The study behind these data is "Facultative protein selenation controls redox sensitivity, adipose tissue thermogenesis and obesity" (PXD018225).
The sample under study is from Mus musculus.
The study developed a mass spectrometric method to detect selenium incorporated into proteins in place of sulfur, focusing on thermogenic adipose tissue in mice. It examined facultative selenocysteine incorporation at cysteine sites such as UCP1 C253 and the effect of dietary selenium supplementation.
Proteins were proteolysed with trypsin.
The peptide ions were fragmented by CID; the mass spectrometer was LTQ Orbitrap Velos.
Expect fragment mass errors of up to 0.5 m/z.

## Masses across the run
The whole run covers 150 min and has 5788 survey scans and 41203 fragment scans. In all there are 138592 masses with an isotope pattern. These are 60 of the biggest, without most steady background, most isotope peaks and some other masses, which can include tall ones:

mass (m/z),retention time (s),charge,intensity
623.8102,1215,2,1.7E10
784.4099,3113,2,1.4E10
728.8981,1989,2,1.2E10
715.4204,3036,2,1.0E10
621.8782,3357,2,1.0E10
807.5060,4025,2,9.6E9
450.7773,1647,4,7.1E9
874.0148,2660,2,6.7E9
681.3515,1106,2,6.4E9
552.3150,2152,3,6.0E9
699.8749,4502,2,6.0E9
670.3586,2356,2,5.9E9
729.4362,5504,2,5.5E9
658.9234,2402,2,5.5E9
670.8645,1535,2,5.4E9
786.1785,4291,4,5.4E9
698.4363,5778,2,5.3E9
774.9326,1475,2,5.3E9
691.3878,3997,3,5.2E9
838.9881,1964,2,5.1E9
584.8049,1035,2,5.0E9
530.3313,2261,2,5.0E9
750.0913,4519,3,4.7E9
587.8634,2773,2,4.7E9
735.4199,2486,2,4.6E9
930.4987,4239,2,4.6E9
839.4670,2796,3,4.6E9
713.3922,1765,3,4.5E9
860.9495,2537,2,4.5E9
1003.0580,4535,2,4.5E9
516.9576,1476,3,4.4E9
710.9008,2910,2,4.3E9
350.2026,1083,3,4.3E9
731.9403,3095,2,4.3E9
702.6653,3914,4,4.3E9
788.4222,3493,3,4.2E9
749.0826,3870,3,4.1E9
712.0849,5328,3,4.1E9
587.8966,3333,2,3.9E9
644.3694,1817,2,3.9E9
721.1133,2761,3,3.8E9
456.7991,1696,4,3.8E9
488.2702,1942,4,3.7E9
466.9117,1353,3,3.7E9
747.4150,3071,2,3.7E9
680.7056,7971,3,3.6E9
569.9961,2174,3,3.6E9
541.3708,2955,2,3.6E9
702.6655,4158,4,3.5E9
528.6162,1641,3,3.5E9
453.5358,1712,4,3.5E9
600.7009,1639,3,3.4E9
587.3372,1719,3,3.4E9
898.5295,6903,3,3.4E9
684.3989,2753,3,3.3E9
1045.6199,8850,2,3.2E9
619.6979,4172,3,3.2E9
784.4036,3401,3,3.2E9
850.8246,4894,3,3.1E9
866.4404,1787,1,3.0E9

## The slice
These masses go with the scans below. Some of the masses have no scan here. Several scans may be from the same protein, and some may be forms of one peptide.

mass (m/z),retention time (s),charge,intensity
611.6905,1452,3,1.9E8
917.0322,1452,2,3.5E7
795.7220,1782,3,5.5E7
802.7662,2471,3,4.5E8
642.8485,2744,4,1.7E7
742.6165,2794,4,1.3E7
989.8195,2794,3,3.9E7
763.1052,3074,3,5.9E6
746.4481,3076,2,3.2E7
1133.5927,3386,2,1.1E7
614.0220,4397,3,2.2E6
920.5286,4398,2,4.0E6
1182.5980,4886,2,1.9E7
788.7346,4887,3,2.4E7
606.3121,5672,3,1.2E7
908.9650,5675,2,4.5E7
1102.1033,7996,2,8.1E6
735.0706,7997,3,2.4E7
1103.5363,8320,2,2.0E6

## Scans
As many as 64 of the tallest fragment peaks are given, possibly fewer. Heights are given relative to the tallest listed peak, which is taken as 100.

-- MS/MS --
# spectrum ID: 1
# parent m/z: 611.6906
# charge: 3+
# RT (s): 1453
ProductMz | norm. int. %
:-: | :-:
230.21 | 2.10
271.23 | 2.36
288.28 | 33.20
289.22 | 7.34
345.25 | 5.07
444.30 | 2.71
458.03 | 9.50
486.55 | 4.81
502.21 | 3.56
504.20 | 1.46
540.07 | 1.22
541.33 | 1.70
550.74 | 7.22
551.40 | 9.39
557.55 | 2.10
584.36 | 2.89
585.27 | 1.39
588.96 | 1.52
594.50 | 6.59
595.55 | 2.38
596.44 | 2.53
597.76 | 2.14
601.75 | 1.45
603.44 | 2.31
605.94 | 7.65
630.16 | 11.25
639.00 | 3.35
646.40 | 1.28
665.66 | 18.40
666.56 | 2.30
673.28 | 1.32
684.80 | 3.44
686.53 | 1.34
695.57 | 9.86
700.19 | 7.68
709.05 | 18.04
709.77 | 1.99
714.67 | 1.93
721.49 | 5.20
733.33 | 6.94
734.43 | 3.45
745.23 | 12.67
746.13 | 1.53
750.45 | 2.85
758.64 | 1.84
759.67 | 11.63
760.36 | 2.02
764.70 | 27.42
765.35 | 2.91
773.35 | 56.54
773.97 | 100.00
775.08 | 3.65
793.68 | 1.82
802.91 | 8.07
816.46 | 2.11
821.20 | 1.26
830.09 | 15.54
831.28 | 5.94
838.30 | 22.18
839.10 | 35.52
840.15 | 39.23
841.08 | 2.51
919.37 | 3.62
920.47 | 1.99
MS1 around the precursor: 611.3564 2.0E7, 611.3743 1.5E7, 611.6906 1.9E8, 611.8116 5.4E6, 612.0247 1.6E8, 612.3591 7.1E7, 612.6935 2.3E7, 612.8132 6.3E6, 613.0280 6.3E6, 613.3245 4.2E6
Proposed sequence: [TMT6plex]-DVLK[TMT6plex]GESAASEIR [99%]
Annotation: {"y2": 288.28, "y7": 733.33, "y9": 919.37, "y10++": 639.00, "y11++": 695.57, "y12++": 745.23, "b1": 345.25, "b2": 444.30, "b4++": 458.03, "b7++": 594.50, "b9++": 665.66, "b10++": 709.05, "b11++": 773.35, "b12++": 830.09, "y2-NH3": 271.23, "b11-H2O++": 764.70, "y7 13C": 734.43, "y9 13C": 920.47}

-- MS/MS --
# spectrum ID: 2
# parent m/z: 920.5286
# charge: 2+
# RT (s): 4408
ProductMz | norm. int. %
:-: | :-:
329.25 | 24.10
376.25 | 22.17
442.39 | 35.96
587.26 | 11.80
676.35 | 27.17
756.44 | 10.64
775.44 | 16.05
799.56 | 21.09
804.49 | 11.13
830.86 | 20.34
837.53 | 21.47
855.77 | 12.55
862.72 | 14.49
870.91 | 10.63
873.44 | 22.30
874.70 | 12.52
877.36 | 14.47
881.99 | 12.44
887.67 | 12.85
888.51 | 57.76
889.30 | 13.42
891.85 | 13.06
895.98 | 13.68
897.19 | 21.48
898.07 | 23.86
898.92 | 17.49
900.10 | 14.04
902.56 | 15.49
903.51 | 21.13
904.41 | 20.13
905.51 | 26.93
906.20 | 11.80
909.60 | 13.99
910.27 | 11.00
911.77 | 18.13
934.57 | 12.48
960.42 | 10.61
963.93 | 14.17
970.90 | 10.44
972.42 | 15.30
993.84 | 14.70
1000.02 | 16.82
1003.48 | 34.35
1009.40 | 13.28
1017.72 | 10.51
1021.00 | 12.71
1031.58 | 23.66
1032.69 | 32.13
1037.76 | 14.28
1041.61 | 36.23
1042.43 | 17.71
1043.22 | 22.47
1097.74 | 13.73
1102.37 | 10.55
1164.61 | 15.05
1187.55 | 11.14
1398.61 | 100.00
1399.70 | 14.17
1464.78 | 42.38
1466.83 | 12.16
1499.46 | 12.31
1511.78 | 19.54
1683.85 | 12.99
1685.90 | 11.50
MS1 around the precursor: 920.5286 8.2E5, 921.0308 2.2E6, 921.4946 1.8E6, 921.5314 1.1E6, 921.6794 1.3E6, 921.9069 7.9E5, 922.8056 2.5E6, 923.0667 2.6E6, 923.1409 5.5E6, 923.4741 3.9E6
Proposed sequence: [TMT6plex]-VLPNAIC[Nethylmaleimide]VGAGDK[TMT6plex] [99%]
Annotation: {"y1": 376.25, "y5": 676.35, "y6": 775.44, "y7": 1003.48, "y9": 1187.55, "y11": 1398.61, "y12": 1511.78, "y12++": 756.44, "b1": 329.25, "b2": 442.39, "b6": 837.53, "b8": 1164.61, "b12": 1464.78, "p-H2O++": 911.77, "y11 13C": 1399.70}

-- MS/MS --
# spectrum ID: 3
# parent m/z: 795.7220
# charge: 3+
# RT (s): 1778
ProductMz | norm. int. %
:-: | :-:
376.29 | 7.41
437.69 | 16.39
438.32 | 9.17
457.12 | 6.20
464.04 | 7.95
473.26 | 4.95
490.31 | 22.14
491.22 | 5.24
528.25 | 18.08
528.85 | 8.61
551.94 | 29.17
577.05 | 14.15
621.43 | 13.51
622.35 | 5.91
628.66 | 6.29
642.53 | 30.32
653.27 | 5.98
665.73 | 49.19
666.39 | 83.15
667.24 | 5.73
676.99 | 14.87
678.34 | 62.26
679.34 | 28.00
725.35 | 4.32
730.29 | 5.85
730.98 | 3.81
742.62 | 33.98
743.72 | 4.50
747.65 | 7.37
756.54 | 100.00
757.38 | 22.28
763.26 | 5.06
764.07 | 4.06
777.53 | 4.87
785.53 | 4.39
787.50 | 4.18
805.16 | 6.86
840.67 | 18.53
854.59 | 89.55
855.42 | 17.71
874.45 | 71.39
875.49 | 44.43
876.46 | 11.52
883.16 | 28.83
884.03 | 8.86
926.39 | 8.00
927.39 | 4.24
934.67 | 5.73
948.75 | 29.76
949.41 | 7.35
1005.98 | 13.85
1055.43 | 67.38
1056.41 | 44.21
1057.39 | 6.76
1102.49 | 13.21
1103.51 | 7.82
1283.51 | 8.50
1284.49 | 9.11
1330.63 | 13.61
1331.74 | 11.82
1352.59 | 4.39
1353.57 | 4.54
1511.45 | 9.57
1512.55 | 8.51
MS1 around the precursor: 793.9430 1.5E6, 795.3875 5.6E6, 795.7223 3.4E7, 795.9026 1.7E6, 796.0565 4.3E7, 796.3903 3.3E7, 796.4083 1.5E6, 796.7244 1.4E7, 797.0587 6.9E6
Proposed sequence: [TMT6plex]-HSQTDQEPMC[Nethylmaleimide]PVGMNK[TMT6plex] [99%]
Annotation: {"y1": 376.29, "y2": 490.31, "y3": 621.43, "y4": 678.34, "y5": 777.53, "y6": 874.45, "y6++": 437.69, "y7": 1102.49, "y7++": 551.94, "y9": 1330.63, "y9++": 665.73, "y10++": 730.29, "b6": 926.39, "b7": 1055.43, "b7++": 528.25, "b8++": 577.05, "b9": 1283.51, "b9++": 642.53, "b10++": 756.54, "b12++": 854.59, "b13++": 883.16, "b14++": 948.75, "y2-NH3": 473.26, "y11-H2O++": 785.53, "y2 13C": 491.22, "y3 13C": 622.35, "y4 13C": 679.34, "y6 13C": 875.49, "b6 13C": 927.39, "b7 13C": 1056.41, "y7 13C": 1103.51, "y9 13C": 1331.74}

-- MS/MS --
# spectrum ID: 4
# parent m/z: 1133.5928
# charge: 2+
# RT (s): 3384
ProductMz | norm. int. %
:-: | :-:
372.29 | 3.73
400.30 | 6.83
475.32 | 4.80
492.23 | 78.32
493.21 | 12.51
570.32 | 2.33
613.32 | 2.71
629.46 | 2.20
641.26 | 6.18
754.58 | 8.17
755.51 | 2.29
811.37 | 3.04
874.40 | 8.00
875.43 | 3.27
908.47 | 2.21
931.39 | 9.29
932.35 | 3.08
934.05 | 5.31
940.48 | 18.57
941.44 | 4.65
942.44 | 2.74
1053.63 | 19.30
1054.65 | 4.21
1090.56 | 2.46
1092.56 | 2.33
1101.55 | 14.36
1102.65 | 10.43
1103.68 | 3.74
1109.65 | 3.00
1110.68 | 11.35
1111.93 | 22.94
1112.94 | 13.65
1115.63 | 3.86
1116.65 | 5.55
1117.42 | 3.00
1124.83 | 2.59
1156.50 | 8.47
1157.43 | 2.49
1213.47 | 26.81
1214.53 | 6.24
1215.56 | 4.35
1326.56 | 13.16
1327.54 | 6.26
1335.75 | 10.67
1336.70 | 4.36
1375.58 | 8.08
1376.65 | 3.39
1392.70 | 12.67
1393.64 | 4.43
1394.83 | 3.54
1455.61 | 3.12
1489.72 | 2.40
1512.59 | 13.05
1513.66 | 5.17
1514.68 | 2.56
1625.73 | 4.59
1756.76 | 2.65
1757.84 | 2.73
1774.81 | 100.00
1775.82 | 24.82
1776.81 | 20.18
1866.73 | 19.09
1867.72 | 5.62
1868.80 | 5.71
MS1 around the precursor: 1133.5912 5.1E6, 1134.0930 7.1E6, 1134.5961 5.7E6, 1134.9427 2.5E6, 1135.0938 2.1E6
Proposed sequence: [TMT6plex]-GLP[Oxidation]GALGEIGPQGPP[Oxidation]GDP[Oxidation]GFR [70%]
Annotation: {"y4": 492.23, "y8": 874.40, "y9": 931.39, "y11": 1156.50, "y12": 1213.47, "y13": 1326.56, "y14": 1455.61, "y15": 1512.59, "y16": 1625.73, "y19": 1866.73, "y19++": 934.05, "b2": 400.30, "b4": 570.32, "b5": 641.26, "b6": 754.58, "b7": 811.37, "b8": 940.48, "b9": 1053.63, "b10": 1110.68, "b12": 1335.75, "b13": 1392.70, "b14": 1489.72, "b17": 1774.81, "y4-NH3": 475.32, "b10-H2O": 1092.56, "b13-NH3": 1375.58, "a2": 372.29, "a5": 613.32, "y4 13C": 493.21, "b6 13C": 755.51, "y8 13C": 875.43, "y9 13C": 932.35, "b8 13C": 941.44, "b9 13C": 1054.65, "y11 13C": 1157.43, "y12 13C": 1214.53, "y13 13C": 1327.54, "b12 13C": 1336.70, "b13-NH3 13C": 1376.65, "b13 13C": 1393.64, "y15 13C": 1513.66, "b17 13C": 1775.82, "y19 13C": 1867.72}

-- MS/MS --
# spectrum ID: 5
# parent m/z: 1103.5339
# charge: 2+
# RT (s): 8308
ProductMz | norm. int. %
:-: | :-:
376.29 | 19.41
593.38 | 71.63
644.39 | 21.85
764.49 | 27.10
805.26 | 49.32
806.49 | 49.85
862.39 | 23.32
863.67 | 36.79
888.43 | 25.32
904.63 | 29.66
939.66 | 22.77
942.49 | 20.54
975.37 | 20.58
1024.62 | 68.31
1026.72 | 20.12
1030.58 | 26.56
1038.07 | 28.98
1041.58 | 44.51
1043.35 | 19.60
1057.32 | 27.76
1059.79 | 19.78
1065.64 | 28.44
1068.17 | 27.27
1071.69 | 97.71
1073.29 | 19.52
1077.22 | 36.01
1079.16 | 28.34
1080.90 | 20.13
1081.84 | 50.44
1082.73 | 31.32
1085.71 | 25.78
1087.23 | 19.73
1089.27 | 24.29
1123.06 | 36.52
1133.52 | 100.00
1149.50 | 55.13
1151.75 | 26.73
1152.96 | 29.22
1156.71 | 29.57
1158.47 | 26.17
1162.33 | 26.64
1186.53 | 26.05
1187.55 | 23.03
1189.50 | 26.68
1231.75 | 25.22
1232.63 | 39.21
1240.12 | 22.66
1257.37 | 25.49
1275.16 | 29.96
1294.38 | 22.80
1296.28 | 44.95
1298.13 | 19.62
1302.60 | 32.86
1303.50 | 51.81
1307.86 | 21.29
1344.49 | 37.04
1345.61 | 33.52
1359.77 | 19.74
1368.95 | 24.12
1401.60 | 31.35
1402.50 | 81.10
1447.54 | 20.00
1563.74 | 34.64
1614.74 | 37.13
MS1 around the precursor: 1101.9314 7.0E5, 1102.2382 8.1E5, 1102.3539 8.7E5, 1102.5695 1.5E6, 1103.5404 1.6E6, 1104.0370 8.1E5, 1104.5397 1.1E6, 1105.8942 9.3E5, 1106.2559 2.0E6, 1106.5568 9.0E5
Proposed sequence: [TMT6plex]-C[Nethylmaleimide]GESMLC[Nethylmaleimide]VVPDISAFR [90%]
Annotation: {"y5": 593.38, "y7": 805.26, "y8": 904.63, "y10": 1231.75, "y11": 1344.49, "b3": 644.39, "b5": 862.39, "b6": 975.37, "b8": 1302.60, "b9": 1401.60, "y3-NH3": 376.29, "y11 13C": 1345.61}

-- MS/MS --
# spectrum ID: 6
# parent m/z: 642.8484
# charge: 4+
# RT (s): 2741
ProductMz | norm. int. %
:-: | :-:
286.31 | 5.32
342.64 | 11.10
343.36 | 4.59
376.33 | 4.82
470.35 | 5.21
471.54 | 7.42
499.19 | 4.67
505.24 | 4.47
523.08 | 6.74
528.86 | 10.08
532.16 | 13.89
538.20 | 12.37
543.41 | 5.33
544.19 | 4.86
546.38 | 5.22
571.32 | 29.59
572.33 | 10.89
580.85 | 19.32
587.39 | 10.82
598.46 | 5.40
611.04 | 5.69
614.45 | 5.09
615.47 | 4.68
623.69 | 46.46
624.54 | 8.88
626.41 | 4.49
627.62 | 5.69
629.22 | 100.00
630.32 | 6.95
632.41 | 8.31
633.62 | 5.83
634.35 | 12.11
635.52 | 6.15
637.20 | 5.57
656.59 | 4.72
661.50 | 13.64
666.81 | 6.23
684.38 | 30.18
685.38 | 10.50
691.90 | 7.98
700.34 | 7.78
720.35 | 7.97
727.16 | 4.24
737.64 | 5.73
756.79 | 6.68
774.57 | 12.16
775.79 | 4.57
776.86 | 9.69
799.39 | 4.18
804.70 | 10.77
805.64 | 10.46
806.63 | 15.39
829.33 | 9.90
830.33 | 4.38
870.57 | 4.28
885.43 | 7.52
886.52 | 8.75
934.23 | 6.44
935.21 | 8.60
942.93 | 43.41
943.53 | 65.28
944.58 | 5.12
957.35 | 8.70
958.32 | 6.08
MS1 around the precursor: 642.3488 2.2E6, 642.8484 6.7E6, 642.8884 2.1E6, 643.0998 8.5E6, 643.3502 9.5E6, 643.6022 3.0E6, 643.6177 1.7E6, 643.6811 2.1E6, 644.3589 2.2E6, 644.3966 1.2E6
Proposed sequence: [TMT6plex]-FGHIPSK[TMT6plex]GETVQEIC[Nethylmaleimide]SPR [99%]
Annotation: {"y4": 587.39, "y5": 700.34, "y6": 829.33, "y7": 957.35, "y8++": 528.86, "y14++": 942.93, "y14+++": 629.22, "b3": 571.32, "b4": 684.38, "b4++": 342.64, "b11++": 806.63, "b11+++": 538.20, "b12++": 870.57, "b12+++": 580.85, "b13++": 935.21, "b13+++": 623.69, "b14+++": 661.50, "b3 13C": 572.33, "b4 13C": 685.38, "y6 13C": 830.33, "y7 13C": 958.32}

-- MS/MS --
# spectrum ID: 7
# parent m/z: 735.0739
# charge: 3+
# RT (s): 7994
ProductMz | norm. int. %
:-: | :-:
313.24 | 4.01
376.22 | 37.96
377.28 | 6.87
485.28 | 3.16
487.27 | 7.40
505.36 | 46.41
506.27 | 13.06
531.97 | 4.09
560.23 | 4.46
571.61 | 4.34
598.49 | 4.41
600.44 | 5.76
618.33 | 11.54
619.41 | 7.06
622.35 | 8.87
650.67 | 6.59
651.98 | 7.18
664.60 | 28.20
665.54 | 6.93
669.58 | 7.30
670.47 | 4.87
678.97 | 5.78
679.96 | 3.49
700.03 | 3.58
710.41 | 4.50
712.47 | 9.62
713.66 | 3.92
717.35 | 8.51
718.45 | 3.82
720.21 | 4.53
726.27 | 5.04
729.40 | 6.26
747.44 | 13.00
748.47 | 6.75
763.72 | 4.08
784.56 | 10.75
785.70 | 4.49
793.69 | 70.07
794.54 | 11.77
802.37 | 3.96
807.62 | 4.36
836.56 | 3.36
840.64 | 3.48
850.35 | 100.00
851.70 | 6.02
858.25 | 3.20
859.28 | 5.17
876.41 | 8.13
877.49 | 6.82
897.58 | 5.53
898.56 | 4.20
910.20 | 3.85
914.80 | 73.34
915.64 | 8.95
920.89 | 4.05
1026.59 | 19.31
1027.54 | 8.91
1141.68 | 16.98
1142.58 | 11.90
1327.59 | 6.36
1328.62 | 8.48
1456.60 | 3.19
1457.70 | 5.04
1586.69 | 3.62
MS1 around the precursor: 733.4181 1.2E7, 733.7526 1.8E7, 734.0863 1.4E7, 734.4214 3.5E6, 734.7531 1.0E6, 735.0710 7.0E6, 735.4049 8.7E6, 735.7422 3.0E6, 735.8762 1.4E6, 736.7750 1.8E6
Proposed sequence: [TMT6plex]-LAALADLEDWEELEK[TMT6plex] [99%]
Annotation: {"y1": 376.22, "y2": 505.36, "y3": 618.33, "y4": 747.44, "y5": 876.41, "y6++": 531.97, "y9++": 710.41, "b3": 485.28, "b4": 598.49, "b5": 669.58, "b6": 784.56, "b7": 897.58, "b8": 1026.59, "b9": 1141.68, "b9++": 571.61, "b10": 1327.59, "b10++": 664.60, "b11": 1456.60, "b12++": 793.69, "b13++": 850.35, "b14++": 914.80, "y2-H2O": 487.27, "y3-H2O": 600.44, "y1 13C": 377.28, "y2 13C": 506.27, "y4 13C": 748.47, "b6 13C": 785.70, "b8 13C": 1027.54, "b9 13C": 1142.58}

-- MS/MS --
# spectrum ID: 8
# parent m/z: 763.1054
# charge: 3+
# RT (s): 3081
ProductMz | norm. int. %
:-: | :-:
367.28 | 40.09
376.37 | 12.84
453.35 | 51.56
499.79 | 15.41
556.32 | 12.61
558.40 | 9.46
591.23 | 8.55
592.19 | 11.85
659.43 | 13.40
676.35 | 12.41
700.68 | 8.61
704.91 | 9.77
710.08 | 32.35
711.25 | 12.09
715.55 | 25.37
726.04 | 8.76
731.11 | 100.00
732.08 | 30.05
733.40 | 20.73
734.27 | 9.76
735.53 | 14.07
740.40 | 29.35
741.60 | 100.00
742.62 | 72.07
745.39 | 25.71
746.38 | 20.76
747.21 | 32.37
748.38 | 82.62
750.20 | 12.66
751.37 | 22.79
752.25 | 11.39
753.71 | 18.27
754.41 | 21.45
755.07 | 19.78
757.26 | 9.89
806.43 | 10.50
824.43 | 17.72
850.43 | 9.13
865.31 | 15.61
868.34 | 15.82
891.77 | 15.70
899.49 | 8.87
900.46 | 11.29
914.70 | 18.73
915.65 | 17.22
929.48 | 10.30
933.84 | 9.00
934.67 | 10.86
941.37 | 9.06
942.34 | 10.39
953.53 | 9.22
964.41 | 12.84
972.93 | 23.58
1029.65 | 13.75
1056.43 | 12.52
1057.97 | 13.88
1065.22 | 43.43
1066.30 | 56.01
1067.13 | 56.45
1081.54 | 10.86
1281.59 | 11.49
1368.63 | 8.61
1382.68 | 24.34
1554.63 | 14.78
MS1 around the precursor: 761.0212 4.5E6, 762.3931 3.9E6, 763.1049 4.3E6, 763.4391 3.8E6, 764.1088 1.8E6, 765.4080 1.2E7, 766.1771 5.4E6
Proposed sequence: [TMT6plex]-LSQTFFQVSDGDK[TMT6plex]K[TMT6plex] [99%]
Annotation: {"y1": 376.37, "y2": 733.40, "y2++": 367.28, "y4++": 453.35, "y9++": 741.60, "y12++": 929.48, "y13++": 972.93, "b3": 558.40, "b4": 659.43, "b5": 806.43, "b6": 953.53, "b7": 1081.54, "b8++": 591.23, "b10": 1382.68, "b12": 1554.63, "y2-H2O": 715.55, "p-H2O+++": 757.26, "y2 13C": 734.27}

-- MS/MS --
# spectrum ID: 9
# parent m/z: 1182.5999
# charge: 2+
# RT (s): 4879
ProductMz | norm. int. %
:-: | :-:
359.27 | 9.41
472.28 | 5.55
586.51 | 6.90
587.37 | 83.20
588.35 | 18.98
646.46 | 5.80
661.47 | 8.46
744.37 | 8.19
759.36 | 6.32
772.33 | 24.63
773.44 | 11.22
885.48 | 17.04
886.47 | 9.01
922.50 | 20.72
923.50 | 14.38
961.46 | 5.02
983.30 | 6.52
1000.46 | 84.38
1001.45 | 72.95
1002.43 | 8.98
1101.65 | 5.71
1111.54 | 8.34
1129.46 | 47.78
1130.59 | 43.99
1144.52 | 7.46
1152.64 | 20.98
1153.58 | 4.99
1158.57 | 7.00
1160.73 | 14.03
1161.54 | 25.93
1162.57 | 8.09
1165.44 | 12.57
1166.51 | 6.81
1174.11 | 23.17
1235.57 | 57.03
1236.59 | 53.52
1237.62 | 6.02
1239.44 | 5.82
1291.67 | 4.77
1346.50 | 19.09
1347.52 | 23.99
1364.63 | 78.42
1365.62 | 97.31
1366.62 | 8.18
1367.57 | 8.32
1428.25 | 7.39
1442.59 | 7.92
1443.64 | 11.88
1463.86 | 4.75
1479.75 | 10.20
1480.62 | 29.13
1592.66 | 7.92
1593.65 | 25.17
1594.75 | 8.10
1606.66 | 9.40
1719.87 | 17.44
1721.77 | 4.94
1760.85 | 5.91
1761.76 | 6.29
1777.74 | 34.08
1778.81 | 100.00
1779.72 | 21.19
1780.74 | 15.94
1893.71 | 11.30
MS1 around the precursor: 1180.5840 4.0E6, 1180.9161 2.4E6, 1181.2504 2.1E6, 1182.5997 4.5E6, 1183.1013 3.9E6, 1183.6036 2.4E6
Proposed sequence: [TMT6plex]-ELDGQLDEPSEYIQTLER [99%]
Annotation: {"y5": 646.46, "y6": 759.36, "y7": 922.50, "y10": 1235.57, "y11": 1364.63, "y12": 1479.75, "y13": 1592.66, "y15": 1777.74, "b1": 359.27, "b2": 472.28, "b3": 587.37, "b5": 772.33, "b6": 885.48, "b7": 1000.46, "b8": 1129.46, "b11": 1442.59, "y11-NH3": 1347.52, "y15-NH3": 1760.85, "b7-NH3": 983.30, "b8-H2O": 1111.54, "a5": 744.37, "a8": 1101.65, "b3 13C": 588.35, "b5 13C": 773.44, "b6 13C": 886.47, "y7 13C": 923.50, "y10 13C": 1236.59, "y15-NH3 13C": 1761.76}

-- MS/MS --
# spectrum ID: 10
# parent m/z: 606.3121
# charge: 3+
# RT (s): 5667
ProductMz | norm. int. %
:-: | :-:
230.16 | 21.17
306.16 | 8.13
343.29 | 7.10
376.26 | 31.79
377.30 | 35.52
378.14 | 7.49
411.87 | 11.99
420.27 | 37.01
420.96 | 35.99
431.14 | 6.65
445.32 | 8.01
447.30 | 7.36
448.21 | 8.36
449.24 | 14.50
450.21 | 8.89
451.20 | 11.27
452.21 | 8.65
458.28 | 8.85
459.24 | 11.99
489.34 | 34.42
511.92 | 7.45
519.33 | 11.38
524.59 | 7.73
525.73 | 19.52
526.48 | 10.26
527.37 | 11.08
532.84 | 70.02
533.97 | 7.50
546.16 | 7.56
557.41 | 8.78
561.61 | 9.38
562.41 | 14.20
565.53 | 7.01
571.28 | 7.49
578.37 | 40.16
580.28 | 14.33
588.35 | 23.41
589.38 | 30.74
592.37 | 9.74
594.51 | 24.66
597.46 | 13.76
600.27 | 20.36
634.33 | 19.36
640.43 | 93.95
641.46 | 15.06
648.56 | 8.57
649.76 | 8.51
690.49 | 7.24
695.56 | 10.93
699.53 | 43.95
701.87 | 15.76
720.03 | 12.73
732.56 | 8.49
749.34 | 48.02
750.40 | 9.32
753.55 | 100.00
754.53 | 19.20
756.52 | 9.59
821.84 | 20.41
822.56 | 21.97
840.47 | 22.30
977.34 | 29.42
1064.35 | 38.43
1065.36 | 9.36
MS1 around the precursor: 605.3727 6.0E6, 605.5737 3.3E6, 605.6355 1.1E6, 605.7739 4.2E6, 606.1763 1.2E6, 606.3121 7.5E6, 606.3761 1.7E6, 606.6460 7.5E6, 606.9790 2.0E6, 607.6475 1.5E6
Proposed sequence: [TMT6plex]-LPSLLSC[Nethylmaleimide]DDVNMR [99%]
Annotation: {"y2": 306.16, "y3": 420.27, "y4": 519.33, "y5": 634.33, "y6": 749.34, "y7": 977.34, "y7++": 489.34, "y8": 1064.35, "y8++": 532.84, "y9++": 589.38, "b1": 343.29, "b3": 527.37, "b4": 640.43, "b5": 753.55, "b5++": 377.30, "b6": 840.47, "b6++": 420.96, "b8++": 592.37, "b10++": 699.53, "b11++": 756.52, "b12++": 821.84, "y9-H2O++": 580.28, "b6-H2O++": 411.87, "b10-H2O++": 690.49, "b4 13C": 641.46, "y6 13C": 750.40, "b5 13C": 754.53, "y8 13C": 1065.36}

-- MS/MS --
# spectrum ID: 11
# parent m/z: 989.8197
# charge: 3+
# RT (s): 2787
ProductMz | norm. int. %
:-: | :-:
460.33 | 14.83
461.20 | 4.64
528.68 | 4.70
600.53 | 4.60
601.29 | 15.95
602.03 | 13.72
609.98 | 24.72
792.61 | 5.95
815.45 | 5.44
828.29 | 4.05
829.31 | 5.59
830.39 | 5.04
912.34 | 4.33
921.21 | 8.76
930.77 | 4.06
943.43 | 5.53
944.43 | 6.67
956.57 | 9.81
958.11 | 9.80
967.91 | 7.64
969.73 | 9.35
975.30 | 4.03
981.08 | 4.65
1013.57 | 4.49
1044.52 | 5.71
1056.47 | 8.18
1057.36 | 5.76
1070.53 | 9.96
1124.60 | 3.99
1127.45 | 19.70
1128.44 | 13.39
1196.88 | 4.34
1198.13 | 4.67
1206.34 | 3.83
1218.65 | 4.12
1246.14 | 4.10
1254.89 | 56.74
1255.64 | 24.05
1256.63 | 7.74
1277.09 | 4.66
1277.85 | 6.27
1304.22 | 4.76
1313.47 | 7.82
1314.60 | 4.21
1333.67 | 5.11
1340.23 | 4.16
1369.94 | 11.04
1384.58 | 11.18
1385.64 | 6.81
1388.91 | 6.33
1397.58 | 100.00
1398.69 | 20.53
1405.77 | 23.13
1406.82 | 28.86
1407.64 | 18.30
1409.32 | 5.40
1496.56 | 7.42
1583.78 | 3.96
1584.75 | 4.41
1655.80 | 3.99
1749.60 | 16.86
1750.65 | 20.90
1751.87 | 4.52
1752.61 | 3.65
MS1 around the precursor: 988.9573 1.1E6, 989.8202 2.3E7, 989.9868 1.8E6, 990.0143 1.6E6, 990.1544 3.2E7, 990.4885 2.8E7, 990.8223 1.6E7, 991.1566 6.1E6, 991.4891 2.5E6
Proposed sequence: [TMT6plex]-GQC[Nethylmaleimide]GENLAWASYDQTGK[TMT6plex]DVADR [99%]
Annotation: {"y4": 460.33, "y9": 1218.65, "y9++": 609.98, "y10": 1333.67, "y11": 1496.56, "y12": 1583.78, "y12++": 792.61, "y14++": 921.21, "y15++": 956.57, "y17++": 1070.53, "y20++": 1277.09, "b5": 829.31, "b6": 943.43, "b7": 1056.47, "b8": 1127.45, "b9": 1313.47, "b10": 1384.58, "b13": 1749.60, "b18++": 1254.89, "b19++": 1304.22, "b21++": 1397.58, "y4 13C": 461.20, "b7 13C": 1057.36, "b8 13C": 1128.44, "b9 13C": 1314.60, "b10 13C": 1385.64, "y12 13C": 1584.75, "b13 13C": 1750.65}

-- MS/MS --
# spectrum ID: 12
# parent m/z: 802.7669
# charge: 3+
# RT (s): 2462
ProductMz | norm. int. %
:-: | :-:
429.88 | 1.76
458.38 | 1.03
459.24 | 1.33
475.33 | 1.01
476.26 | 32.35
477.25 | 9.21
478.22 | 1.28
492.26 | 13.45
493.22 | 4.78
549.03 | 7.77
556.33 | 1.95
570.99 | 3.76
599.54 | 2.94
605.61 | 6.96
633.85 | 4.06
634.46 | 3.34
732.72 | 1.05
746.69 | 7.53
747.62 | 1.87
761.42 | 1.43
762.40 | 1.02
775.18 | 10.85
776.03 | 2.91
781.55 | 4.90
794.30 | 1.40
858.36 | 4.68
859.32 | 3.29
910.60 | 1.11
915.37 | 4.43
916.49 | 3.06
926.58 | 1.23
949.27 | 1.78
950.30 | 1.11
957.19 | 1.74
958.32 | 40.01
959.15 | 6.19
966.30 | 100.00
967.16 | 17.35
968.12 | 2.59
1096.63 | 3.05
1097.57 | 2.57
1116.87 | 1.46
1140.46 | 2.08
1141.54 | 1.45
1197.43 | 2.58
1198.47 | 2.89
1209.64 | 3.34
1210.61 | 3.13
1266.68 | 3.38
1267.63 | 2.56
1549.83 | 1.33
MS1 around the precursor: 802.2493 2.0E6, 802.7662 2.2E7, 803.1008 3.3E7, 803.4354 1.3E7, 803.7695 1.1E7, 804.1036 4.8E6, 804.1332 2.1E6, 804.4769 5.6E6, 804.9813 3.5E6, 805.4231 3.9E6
Proposed sequence: [TMT6plex]-RGLP[Oxidation]GALGEIGPQGPP[Oxidation]GDPGFR [40%]; [TMT6plex]-RGLP[Oxidation]GALGEIGPQGPPGDP[Oxidation]GFR [25%]
Annotation, taking the likeliest candidate: {"y4": 476.26, "y8": 858.36, "y9": 915.37, "y11": 1140.46, "y11++": 570.99, "y12": 1197.43, "y12++": 599.54, "b3": 556.33, "b9": 1096.63, "b10": 1209.64, "b11": 1266.68, "b11++": 633.85, "b14++": 775.18, "b18++": 966.30, "y4 13C": 477.25, "y8 13C": 859.32, "y9 13C": 916.49, "b9 13C": 1097.57, "y11 13C": 1141.54, "b10 13C": 1210.61, "b11 13C": 1267.63}

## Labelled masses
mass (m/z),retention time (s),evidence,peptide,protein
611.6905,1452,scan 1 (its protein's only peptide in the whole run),[TMT6plex]-DVLK[TMT6plex]GESAASEIR,Rdh12 (rests on one peptide)
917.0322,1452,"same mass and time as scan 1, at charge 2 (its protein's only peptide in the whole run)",[TMT6plex]-DVLK[TMT6plex]GESAASEIR,Rdh12 (rests on one peptide)
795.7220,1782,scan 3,[TMT6plex]-HSQTDQEPMC[Nethylmaleimide]PVGMNK[TMT6plex],Col4a2
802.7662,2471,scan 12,[TMT6plex]-RGLP[Oxidation]GALGEIGPQGPP[Oxidation]GDPGFR (only a guess),"Col4a2, if the peptide is right"
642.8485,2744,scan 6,[TMT6plex]-FGHIPSK[TMT6plex]GETVQEIC[Nethylmaleimide]SPR,Nup98
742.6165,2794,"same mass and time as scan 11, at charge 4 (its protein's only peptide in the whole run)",[TMT6plex]-GQC[Nethylmaleimide]GENLAWASYDQTGK[TMT6plex]DVADR,Glipr2 (rests on one peptide)
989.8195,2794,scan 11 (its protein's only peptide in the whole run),[TMT6plex]-GQC[Nethylmaleimide]GENLAWASYDQTGK[TMT6plex]DVADR,Glipr2 (rests on one peptide)
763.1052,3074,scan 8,[TMT6plex]-LSQTFFQVSDGDK[TMT6plex]K[TMT6plex],Dock2
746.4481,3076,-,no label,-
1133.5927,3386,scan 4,[TMT6plex]-GLP[Oxidation]GALGEIGPQGPP[Oxidation]GDP[Oxidation]GFR (uncertain),"Col4a2, if the peptide is right"
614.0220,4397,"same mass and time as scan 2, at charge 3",[TMT6plex]-VLPNAIC[Nethylmaleimide]VGAGDK[TMT6plex],Dock2
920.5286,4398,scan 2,[TMT6plex]-VLPNAIC[Nethylmaleimide]VGAGDK[TMT6plex],Dock2
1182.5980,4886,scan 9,[TMT6plex]-ELDGQLDEPSEYIQTLER,Nup98
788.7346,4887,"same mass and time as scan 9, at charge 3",[TMT6plex]-ELDGQLDEPSEYIQTLER,Nup98
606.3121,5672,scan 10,[TMT6plex]-LPSLLSC[Nethylmaleimide]DDVNMR,Ifrd1
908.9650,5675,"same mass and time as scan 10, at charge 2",[TMT6plex]-LPSLLSC[Nethylmaleimide]DDVNMR,Ifrd1
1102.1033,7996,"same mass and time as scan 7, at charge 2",[TMT6plex]-LAALADLEDWEELEK[TMT6plex],Vps16
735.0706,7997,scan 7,[TMT6plex]-LAALADLEDWEELEK[TMT6plex],Vps16
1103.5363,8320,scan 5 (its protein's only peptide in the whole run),[TMT6plex]-C[Nethylmaleimide]GESMLC[Nethylmaleimide]VVPDISAFR,Rbpj (rests on one peptide)

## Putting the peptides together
- Scans 2 and 8: 2 peptides of Dedicator of cytokinesis protein 2 (Dock2, Q8C3J5). These scans cover residues 459-471 and 1781-1794 of its 1828 residues.
- Scans 6 and 9: 2 peptides of Nuclear pore complex protein Nup98-Nup96 (Nup98, Q6PFD9). These scans cover residues 1012-1029 and 1284-1301 of its 1816 residues.